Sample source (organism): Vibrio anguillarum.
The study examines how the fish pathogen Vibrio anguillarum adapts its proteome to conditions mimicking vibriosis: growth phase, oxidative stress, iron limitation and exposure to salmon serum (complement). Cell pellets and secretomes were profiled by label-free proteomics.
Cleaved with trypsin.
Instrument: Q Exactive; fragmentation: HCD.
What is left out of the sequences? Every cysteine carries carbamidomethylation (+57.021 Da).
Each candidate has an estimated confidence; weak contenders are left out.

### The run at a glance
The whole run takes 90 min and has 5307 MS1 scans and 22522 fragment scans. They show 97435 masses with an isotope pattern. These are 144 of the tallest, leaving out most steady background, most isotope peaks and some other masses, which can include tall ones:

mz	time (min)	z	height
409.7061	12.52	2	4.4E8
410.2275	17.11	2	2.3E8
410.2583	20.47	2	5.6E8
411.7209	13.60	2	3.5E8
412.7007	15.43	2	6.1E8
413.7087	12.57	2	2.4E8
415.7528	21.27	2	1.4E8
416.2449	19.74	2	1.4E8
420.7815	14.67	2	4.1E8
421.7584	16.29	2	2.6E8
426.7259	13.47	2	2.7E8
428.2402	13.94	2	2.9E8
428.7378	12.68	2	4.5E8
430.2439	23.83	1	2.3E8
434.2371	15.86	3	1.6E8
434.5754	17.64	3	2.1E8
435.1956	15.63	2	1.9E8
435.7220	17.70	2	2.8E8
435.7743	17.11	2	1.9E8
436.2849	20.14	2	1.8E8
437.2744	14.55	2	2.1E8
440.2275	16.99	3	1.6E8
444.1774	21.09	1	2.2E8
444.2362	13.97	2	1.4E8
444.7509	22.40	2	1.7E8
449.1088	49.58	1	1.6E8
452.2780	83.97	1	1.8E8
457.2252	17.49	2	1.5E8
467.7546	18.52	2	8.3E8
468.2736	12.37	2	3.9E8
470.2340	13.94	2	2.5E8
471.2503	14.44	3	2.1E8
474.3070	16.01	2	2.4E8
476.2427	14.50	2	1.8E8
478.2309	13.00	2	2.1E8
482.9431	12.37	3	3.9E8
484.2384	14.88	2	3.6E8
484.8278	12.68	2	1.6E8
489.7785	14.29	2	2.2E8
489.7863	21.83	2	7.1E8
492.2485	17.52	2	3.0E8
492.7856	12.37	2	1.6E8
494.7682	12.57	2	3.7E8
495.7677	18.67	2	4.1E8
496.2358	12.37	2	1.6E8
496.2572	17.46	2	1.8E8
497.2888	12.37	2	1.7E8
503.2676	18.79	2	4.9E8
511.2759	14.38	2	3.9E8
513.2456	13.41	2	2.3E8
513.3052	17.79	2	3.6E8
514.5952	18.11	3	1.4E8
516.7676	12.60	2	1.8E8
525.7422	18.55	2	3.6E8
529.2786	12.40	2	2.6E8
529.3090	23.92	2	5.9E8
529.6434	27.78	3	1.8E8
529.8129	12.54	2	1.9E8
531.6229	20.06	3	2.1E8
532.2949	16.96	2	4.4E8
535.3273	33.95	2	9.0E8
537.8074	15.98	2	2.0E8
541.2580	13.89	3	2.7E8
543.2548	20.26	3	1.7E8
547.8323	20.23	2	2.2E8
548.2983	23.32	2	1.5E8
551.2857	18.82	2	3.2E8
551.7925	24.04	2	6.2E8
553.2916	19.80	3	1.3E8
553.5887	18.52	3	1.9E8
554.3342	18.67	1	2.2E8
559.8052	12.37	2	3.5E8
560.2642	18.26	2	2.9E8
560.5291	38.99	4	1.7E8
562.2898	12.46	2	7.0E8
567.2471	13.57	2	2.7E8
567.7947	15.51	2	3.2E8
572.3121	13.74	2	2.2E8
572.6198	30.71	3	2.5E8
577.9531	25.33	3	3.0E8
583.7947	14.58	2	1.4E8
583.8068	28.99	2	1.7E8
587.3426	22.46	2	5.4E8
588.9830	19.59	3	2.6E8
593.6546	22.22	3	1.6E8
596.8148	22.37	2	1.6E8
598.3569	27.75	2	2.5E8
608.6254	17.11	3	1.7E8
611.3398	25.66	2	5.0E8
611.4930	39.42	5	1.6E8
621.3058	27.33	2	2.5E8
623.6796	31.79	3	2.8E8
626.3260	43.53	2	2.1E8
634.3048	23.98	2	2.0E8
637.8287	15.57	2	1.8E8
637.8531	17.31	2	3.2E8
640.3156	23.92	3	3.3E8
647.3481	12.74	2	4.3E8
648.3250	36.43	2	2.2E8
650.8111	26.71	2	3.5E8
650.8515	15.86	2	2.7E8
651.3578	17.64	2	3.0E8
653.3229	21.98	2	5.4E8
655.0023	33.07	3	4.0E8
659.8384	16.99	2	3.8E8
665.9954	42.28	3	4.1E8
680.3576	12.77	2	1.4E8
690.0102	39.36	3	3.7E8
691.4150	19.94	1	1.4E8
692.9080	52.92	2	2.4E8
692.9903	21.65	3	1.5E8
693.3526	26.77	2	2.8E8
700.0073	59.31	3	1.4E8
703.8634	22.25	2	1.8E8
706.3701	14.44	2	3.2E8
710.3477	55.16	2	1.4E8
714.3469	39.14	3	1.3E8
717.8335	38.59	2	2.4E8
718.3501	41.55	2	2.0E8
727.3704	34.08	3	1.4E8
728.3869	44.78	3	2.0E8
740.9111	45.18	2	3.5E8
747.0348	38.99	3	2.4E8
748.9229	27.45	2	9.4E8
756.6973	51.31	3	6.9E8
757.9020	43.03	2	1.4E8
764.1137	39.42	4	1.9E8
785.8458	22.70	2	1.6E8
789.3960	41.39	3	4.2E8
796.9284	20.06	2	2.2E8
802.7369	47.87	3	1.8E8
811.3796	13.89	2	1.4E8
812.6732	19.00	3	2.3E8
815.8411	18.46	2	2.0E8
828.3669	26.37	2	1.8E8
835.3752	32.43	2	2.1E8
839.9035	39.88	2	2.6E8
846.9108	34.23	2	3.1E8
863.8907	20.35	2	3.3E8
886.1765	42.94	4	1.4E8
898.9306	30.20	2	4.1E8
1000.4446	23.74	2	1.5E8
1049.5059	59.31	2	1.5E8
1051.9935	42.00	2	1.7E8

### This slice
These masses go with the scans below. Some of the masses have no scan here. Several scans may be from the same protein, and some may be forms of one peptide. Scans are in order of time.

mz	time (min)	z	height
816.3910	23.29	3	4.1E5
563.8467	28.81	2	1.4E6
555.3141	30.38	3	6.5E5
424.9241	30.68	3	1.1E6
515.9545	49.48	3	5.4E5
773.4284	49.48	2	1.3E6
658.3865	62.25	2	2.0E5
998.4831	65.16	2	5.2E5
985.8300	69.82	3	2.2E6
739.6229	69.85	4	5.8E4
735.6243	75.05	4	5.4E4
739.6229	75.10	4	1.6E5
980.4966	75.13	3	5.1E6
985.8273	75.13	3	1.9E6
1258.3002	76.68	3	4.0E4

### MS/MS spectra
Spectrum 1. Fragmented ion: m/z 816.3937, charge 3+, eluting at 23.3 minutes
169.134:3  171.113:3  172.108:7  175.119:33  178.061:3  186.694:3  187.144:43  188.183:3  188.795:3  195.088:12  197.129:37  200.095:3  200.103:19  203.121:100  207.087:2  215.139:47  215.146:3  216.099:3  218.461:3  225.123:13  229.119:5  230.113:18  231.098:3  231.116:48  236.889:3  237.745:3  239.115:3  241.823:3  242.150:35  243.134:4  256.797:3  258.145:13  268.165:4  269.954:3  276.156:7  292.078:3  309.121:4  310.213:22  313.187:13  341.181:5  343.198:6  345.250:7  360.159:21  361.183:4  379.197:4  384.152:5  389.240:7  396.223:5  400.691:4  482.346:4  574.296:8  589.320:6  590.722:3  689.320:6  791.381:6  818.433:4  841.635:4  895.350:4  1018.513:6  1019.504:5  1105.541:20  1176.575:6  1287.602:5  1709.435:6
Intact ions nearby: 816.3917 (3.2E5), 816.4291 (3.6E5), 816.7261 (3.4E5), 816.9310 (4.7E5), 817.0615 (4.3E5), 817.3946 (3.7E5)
Fragment assignments: {"175.119": "y1", "203.121": "a2", "231.116": "b2", "258.145": "int SGL", "360.159": "b3", "361.183": "y3", "574.296": "y5", "689.320": "y6"}
Peptide candidates:
1) MVEIGGIGHTSGLYTNQDVNADR, 50%
Looks chimeric with: ITIQASGGLSDAEIEK, 2+, precursor 816.43. Ions: b2 215.139, y2 276.156, y3 389.240, y5 589.320, y7 791.381, y11 1105.541, y12 1176.575

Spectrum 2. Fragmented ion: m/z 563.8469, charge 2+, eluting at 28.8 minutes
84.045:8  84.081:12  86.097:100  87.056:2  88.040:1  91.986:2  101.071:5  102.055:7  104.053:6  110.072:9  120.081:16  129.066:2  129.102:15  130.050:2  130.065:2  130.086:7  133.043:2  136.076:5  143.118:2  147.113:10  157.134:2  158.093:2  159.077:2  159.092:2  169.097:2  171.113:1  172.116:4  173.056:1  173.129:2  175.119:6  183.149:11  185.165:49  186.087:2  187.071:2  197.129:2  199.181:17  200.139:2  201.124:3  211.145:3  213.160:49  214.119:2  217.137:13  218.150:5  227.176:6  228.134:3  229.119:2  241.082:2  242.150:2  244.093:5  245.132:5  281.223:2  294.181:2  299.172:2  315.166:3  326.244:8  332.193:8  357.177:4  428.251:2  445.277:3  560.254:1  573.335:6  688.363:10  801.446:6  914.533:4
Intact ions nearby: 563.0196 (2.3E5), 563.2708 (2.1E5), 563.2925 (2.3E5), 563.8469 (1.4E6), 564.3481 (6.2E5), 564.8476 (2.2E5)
Fragment assignments: {"84.081": "Imm-K-NH3", "86.097": "Imm-L/I", "87.056": "Imm-N", "88.040": "Imm-D", "101.071": "int GA-CO", "129.066": "int GA", "129.102": "y1-H2O", "130.086": "y1-NH3", "147.113": "y1", "158.093": "int NA-CO", "173.056": "int DG", "185.165": "a2", "186.087": "int NA", "199.181": "int LL-CO", "200.139": "y2-H2O", "201.124": "y2-NH3", "213.160": "b2", "218.150": "y2", "227.176": "int LL", "228.134": "int LN", "229.119": "int ID", "242.150": "int GAL", "244.093": "int DGA", "299.172": "int ALN", "315.166": "y3-NH3", "326.244": "b3", "332.193": "y3", "357.177": "int IDGA", "428.251": "y4-NH3", "445.277": "y4", "573.335": "y6", "688.363": "y7", "801.446": "y8", "914.533": "y9"}
Peptide candidates:
1) VLLIDGALNAK, 99%

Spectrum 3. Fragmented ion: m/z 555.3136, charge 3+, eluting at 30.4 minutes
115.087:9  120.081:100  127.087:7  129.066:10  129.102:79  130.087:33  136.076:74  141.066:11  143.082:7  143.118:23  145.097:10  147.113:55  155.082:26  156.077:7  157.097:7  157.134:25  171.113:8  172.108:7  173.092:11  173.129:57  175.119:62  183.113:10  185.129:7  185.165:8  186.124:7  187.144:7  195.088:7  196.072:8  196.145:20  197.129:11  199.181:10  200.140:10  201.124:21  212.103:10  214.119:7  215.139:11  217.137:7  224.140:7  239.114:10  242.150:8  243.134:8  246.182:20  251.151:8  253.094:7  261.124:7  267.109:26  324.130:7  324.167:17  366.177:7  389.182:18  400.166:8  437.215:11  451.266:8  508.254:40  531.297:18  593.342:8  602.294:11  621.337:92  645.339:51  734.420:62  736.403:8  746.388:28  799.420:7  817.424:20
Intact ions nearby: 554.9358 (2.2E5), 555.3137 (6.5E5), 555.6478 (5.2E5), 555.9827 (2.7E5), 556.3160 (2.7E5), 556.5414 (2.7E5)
Fragment assignments: {"129.102": "y1-H2O", "130.087": "y1-NH3", "147.113": "y1", "212.103": "int GGP", "239.114": "a2", "242.150": "int GIA", "246.182": "y2", "267.109": "b2", "324.130": "b3", "437.215": "b4", "508.254": "b5", "531.297": "y5", "593.342": "a6", "621.337": "b6", "645.339": "y7", "734.420": "b7", "746.388": "y8", "799.420": "y9-H2O", "817.424": "y9"}
Peptide candidates:
1) HEGIALILATGGPGMVK, 99%

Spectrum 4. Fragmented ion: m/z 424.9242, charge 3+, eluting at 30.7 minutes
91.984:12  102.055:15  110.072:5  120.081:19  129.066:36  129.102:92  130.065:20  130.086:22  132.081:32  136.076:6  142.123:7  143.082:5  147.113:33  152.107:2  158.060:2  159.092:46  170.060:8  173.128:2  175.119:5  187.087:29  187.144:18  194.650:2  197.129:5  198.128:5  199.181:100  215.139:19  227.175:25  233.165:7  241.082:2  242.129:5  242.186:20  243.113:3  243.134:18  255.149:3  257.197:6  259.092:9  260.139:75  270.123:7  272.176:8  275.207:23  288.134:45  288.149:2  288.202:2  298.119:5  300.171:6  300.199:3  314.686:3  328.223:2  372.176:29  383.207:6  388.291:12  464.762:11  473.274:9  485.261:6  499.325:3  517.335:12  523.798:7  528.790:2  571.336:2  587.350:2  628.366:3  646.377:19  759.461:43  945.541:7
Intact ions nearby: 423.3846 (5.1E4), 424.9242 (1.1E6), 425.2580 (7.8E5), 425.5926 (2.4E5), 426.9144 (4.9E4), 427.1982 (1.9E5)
Fragment assignments: {"102.055": "Imm-E", "129.102": "y1-H2O", "130.086": "y1-NH3", "147.113": "y1", "159.092": "Imm-W", "194.650": "y3++", "199.181": "a2", "227.175": "b2", "257.197": "y2-H2O", "275.207": "y2", "314.686": "y5-H2O++", "328.223": "b3", "372.176": "int LEE", "388.291": "y3", "464.762": "y7-NH3++", "473.274": "y7++", "485.261": "int LEEL", "499.325": "y4-H2O", "517.335": "y4", "523.798": "y8++", "571.336": "y9-H2O++", "628.366": "y5-H2O", "646.377": "y5", "759.461": "y6", "945.541": "y7"}
Peptide candidates:
1) LLTWLEELKK, 99%

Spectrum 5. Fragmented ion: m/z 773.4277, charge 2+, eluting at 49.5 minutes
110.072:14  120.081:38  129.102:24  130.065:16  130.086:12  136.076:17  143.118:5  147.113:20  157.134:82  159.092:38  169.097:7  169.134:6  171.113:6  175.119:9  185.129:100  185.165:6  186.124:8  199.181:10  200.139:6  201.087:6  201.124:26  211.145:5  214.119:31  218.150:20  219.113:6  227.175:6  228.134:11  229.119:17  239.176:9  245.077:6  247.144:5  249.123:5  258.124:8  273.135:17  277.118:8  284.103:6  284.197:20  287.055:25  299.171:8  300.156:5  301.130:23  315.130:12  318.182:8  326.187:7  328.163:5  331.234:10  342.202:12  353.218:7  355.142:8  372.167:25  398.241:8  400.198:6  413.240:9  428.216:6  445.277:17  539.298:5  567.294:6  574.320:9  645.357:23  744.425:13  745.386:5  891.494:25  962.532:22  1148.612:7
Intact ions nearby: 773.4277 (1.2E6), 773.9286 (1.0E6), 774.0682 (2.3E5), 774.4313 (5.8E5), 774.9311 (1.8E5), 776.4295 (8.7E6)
Fragment assignments: {"120.081": "Imm-F", "129.102": "y1-H2O", "130.086": "y1-NH3", "143.118": "int VA-CO", "147.113": "y1", "157.134": "a2", "159.092": "Imm-W", "171.113": "int VA", "185.129": "b2", "186.124": "int VN-CO", "200.139": "y2-H2O", "201.087": "int AE", "201.124": "y2-NH3", "214.119": "int VN", "218.150": "y2", "219.113": "int AF", "228.134": "int NL", "247.144": "int FV", "258.124": "int WA", "273.135": "int NW-CO", "284.197": "b3", "299.171": "int NLA", "300.156": "int VAE", "301.130": "int NW", "315.130": "int AEN", "318.182": "int AFV", "331.234": "y3", "372.167": "int NWA", "398.241": "b4", "400.198": "int VNW", "428.216": "int AENL", "445.277": "y4", "567.294": "b5-NH3", "574.320": "y5", "645.357": "y6", "744.425": "y7", "891.494": "y8", "962.532": "y9", "1148.612": "y10"}
Peptide candidates:
1) ALVNWAFVAENLAK, 99%

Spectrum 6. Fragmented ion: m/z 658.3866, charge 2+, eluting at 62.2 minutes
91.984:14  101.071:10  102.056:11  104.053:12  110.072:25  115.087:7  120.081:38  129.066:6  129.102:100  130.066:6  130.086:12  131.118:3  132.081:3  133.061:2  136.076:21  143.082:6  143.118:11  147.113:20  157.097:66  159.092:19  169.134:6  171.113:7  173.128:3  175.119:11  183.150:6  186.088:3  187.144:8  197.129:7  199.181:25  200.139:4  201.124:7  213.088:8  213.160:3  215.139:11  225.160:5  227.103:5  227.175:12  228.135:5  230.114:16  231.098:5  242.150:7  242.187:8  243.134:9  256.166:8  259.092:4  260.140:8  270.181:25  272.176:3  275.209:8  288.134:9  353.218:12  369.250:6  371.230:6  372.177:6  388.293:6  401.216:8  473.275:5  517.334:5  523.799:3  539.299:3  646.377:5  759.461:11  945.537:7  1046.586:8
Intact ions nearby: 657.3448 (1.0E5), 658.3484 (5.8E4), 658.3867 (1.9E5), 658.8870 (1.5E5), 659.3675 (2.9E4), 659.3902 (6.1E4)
Against scan 4, this peptide measures about 43.01 Da heavier. The peaks in common include scan 4's y2, y3, y4, y5, y6, y7, y7++ and y8++. Shifted by that mass: that scan's b2 to 270.181, b3 to 371.230.
Fragment assignments: {"102.056": "Imm-E", "129.102": "a1", "130.086": "y1-NH3", "147.113": "y1", "157.097": "b1", "159.092": "Imm-W", "187.144": "int LT-CO", "197.129": "int LT-H2O", "215.139": "int LT", "231.098": "int EE-CO", "242.187": "a2", "243.134": "int LE", "259.092": "int EE", "260.140": "int TW-CO", "270.181": "b2", "275.209": "y2", "288.134": "int TW", "353.218": "b3-H2O", "371.230": "b3", "372.177": "int LEE", "388.293": "y3", "401.216": "int LTW", "473.275": "y7++", "517.334": "y4", "523.799": "y8++", "539.299": "b4-H2O", "646.377": "y5", "759.461": "y6", "945.537": "y7", "1046.586": "y8"}
Peptide candidates:
1) (+43.01)-LLTWLEELKK, 90%

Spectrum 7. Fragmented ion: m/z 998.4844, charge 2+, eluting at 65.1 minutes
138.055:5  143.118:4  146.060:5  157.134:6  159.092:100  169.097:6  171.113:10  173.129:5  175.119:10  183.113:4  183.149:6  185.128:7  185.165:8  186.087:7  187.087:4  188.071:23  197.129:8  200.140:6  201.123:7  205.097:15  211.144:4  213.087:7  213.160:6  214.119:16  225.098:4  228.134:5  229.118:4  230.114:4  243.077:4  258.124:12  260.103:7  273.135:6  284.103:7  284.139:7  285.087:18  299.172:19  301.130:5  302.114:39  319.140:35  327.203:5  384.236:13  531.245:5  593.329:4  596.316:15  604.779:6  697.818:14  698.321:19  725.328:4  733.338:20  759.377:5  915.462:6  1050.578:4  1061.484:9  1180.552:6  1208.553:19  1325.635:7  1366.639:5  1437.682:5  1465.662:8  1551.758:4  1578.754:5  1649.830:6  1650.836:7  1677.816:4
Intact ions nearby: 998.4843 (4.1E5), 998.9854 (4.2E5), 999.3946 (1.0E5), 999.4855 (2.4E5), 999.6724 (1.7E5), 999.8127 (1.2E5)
Fragment assignments: {"157.134": "int AL-CO", "159.092": "Imm-W", "185.128": "int AL", "185.165": "int LV-CO", "187.087": "y1-H2O", "200.140": "a2", "205.097": "y1", "213.087": "int PD", "213.160": "int LV", "214.119": "int VN", "228.134": "b2", "258.124": "int WA", "301.130": "y2-H2O", "302.114": "y2-NH3", "319.140": "y2", "327.203": "int LVN", "384.236": "b3", "531.245": "b9++", "596.316": "b5", "604.779": "b10++", "697.818": "b11++", "698.321": "b11++ iso1", "733.338": "b12++", "759.377": "b6", "1061.484": "b9", "1180.552": "a10", "1208.553": "b10", "1437.682": "a12", "1465.662": "b12", "1578.754": "b13", "1649.830": "a14", "1650.836": "a14 iso1", "1677.816": "b14"}
Peptide candidates:
1) NLRPDYMNGFWALVNW, 99%

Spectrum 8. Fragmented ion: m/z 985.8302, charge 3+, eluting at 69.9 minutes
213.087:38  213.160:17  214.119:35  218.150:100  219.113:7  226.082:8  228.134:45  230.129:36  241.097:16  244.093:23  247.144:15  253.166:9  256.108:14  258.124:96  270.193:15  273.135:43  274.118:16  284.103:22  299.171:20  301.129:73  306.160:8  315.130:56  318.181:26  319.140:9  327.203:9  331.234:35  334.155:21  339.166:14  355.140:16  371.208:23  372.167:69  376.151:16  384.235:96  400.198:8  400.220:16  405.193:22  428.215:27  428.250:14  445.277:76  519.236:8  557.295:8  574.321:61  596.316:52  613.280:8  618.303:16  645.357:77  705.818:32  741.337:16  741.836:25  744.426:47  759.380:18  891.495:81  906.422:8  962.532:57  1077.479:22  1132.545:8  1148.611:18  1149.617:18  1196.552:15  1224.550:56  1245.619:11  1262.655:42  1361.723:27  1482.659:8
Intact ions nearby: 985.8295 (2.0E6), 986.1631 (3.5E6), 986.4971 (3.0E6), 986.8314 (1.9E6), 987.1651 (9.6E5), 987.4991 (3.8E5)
Relative to scan 7, the neutral mass is about 959.51 Da heavier. Recurring here: scan 7's b2, b3, b5 and b6.
Fragment assignments: {"213.087": "int PD", "213.160": "int LV", "214.119": "int VN", "218.150": "y2", "219.113": "int AF", "226.082": "int EN-H2O", "228.134": "b2", "230.129": "int WA-CO", "244.093": "int EN", "247.144": "int FV", "258.124": "int WA", "270.193": "int LR", "273.135": "int NW-CO", "299.171": "int NLA", "301.129": "int NW", "306.160": "int FW-CO", "315.130": "int AEN", "318.181": "int AFV", "319.140": "int NGF", "327.203": "int LVN", "331.234": "y3", "334.155": "int FW", "371.208": "int WAL", "372.167": "int NWA", "376.151": "int PDY", "384.235": "b3", "400.198": "int VNW", "405.193": "int FWA", "428.215": "int AENL", "428.250": "y4-NH3", "445.277": "y4", "519.236": "int NWAF", "557.295": "y5-NH3", "574.321": "y5", "596.316": "b5", "645.357": "y6", "705.818": "b11++", "741.337": "b12++", "741.836": "b12++ iso1", "744.426": "y7", "759.380": "b6", "891.495": "y8", "906.422": "b7", "962.532": "y9", "1077.479": "b9", "1148.611": "y10", "1149.617": "y10 iso1", "1196.552": "a10", "1224.550": "b10", "1245.619": "y11-NH3", "1262.655": "y11", "1361.723": "y12"}
Peptide candidates:
1) NLRPDYM(+15.99)NGFWALVNWAFVAENLAK, 99%

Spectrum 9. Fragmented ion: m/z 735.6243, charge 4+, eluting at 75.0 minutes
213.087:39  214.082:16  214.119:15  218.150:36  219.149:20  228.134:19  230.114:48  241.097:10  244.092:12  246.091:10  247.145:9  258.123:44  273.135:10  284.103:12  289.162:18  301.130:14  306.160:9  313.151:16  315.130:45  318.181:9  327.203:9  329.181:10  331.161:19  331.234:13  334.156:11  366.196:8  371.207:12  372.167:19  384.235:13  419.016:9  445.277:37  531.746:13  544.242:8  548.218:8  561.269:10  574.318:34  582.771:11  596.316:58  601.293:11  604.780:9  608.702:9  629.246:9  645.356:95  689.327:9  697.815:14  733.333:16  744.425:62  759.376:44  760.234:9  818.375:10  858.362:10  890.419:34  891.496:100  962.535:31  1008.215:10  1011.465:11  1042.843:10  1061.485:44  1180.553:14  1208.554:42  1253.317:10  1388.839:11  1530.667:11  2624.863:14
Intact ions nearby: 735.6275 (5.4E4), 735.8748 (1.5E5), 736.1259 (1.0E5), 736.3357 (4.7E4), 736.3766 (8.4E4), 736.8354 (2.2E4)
Against scan 8, this peptide measures about 16.00 Da lighter. Recurring here: that scan's y2, y3, y4, y5, y6, y7, y8 and y9. Moved by the same mass, divided by the ion's charge: that scan's b7 to 890.419, b9 to 1061.485, b10 to 1208.554, b11++ to 697.815, b12++ to 733.333.
Fragment assignments: {"213.087": "int PD", "214.119": "int VN", "218.150": "y2", "219.149": "int FV-CO", "228.134": "b2", "244.092": "int EN", "246.091": "int MN", "247.145": "int FV", "258.123": "int WA", "273.135": "int NW-CO", "301.130": "int NW", "306.160": "int FW-CO", "315.130": "int AEN", "318.181": "int AFV", "327.203": "int LVN", "331.234": "y3", "334.156": "int FW", "371.207": "int WAL", "372.167": "int NWA", "384.235": "b3", "445.277": "y4", "574.318": "y5", "596.316": "b5", "604.780": "b10++", "645.356": "y6", "697.815": "b11++", "733.333": "b12++", "744.425": "y7", "759.376": "b6", "890.419": "b7", "891.496": "y8", "962.535": "y9", "1061.485": "b9", "1180.553": "a10", "1208.554": "b10"}
Peptide candidates:
1) NLRPDYMNGFWALVNWAFVAENLAK, 99%

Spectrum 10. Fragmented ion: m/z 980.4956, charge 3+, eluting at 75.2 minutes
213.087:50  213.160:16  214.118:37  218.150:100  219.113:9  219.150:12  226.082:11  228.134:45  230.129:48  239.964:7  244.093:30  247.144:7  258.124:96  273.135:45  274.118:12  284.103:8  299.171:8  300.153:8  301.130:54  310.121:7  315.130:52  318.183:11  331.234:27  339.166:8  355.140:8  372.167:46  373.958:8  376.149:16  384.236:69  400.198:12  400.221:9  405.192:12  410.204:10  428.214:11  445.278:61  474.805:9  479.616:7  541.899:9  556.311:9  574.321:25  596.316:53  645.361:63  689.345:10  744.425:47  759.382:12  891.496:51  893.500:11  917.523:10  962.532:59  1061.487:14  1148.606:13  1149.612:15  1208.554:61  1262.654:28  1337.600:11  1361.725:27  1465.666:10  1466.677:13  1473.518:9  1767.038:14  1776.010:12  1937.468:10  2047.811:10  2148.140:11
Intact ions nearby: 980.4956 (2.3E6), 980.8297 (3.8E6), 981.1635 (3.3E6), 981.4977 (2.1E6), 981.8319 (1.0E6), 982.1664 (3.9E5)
The same neutral mass as scan 9, in a different charge state and at about the same time. Shared peaks include scan 9's y2, y3, y4, y5, y6, y7, y8 and y9.
Fragment assignments: {"213.087": "int PD", "213.160": "int LV", "214.118": "int VN", "218.150": "y2", "219.113": "int AF", "219.150": "int FV-CO", "226.082": "int EN-H2O", "228.134": "b2", "230.129": "int WA-CO", "244.093": "int EN", "247.144": "int FV", "258.124": "int WA", "273.135": "int NW-CO", "299.171": "int NLA", "300.153": "int VAE", "301.130": "int NW", "315.130": "int AEN", "318.183": "int AFV", "331.234": "y3", "372.167": "int NWA", "376.149": "int PDY", "384.236": "b3", "400.198": "int VNW", "405.192": "int FWA", "428.214": "int AENL", "445.278": "y4", "556.311": "y5-H2O", "574.321": "y5", "596.316": "b5", "645.361": "y6", "744.425": "y7", "759.382": "b6", "891.496": "y8", "962.532": "y9", "1061.487": "b9", "1148.606": "y10", "1149.612": "y10 iso1", "1208.554": "b10", "1262.654": "y11", "1361.725": "y12", "1465.666": "b12", "1466.677": "b12 iso1"}
Peptide candidates:
1) NLRPDYMNGFWALVNWAFVAENLAK, 99%

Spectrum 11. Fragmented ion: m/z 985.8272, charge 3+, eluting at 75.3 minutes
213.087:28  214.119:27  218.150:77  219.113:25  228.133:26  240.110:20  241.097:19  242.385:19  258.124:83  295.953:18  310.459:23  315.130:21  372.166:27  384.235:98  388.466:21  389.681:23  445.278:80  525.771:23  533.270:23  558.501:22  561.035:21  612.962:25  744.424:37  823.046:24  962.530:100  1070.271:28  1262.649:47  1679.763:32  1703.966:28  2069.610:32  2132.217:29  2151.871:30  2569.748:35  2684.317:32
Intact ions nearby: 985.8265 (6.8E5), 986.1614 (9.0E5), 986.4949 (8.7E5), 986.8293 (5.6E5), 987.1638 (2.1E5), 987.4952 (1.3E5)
The same precursor as scan 8, but 5 min later. Shared peaks include scan 8's b2, b3, y2, y4, y7, y9 and y11.
Fragment assignments: {"218.150": "y2", "228.133": "b2", "315.130": "int AEN", "372.166": "int NWA", "384.235": "b3", "445.278": "y4", "744.424": "y7", "962.530": "y9", "1262.649": "y11"}
Peptide candidates:
1) NLRPDYM(+15.99)NGFWALVNWAFVAENLAK, 90%

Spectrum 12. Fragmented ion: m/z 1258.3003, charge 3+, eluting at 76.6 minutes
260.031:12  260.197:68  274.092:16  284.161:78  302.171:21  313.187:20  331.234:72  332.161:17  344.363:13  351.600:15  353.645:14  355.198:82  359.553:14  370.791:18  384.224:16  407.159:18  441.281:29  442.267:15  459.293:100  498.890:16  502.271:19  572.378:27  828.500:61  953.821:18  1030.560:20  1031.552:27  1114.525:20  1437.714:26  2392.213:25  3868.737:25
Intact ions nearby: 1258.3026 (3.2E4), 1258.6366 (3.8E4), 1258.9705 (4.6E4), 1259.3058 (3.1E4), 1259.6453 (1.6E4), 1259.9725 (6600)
Fragment assignments: {"260.197": "y2", "284.161": "b3-H2O", "302.171": "b3", "313.187": "int QAL", "331.234": "y3", "355.198": "b4-H2O", "384.224": "int ALQA", "407.159": "int NEY", "441.281": "y4-H2O", "442.267": "y4-NH3", "459.293": "y4", "502.271": "b5-H2O", "572.378": "y5", "828.500": "y8", "1030.560": "y10"}
Peptide candidates:
1) SLTAFGGYDAVTHALEAYVSVLANEYSDGQALQALK, 60%

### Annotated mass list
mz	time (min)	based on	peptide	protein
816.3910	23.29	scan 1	MVEIGGIGHTSGLYTNQDVNADR (uncertain)	adhE, if the peptide is right
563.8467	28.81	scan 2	VLLIDGALNAK	adhE
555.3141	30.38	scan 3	HEGIALILATGGPGMVK	adhE
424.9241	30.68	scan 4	LLTWLEELKK	adhE
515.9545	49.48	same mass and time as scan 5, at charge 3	ALVNWAFVAENLAK	sodB
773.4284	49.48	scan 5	ALVNWAFVAENLAK	sodB
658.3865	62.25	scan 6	(+43.01)-LLTWLEELKK	adhE
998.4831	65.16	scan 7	NLRPDYMNGFWALVNW	sodB
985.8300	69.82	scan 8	NLRPDYM(+15.99)NGFWALVNWAFVAENLAK	sodB
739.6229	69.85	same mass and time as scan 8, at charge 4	NLRPDYM(+15.99)NGFWALVNWAFVAENLAK	sodB
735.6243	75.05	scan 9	NLRPDYMNGFWALVNWAFVAENLAK	sodB
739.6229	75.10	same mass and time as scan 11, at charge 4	NLRPDYM(+15.99)NGFWALVNWAFVAENLAK	sodB
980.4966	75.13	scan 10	NLRPDYMNGFWALVNWAFVAENLAK	sodB
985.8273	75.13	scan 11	NLRPDYM(+15.99)NGFWALVNWAFVAENLAK	sodB
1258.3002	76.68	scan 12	SLTAFGGYDAVTHALEAYVSVLANEYSDGQALQALK (uncertain)	adhE, if the peptide is right

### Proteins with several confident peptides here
- Scans 2, 3, 4 and 6: 3 peptides of Aldehyde-alcohol dehydrogenase (adhE, A0A191W540). These scans cover residues 184-200, 285-295 and 797-806 of its 890 residues. Scans 1 and 12 may belong here too.
- Scans 5, 7, 8, 9, 10 and 11: 3 peptides of Superoxide dismutase (sodB, A0A191W555). These scans cover residues 170-194 of its 194 residues.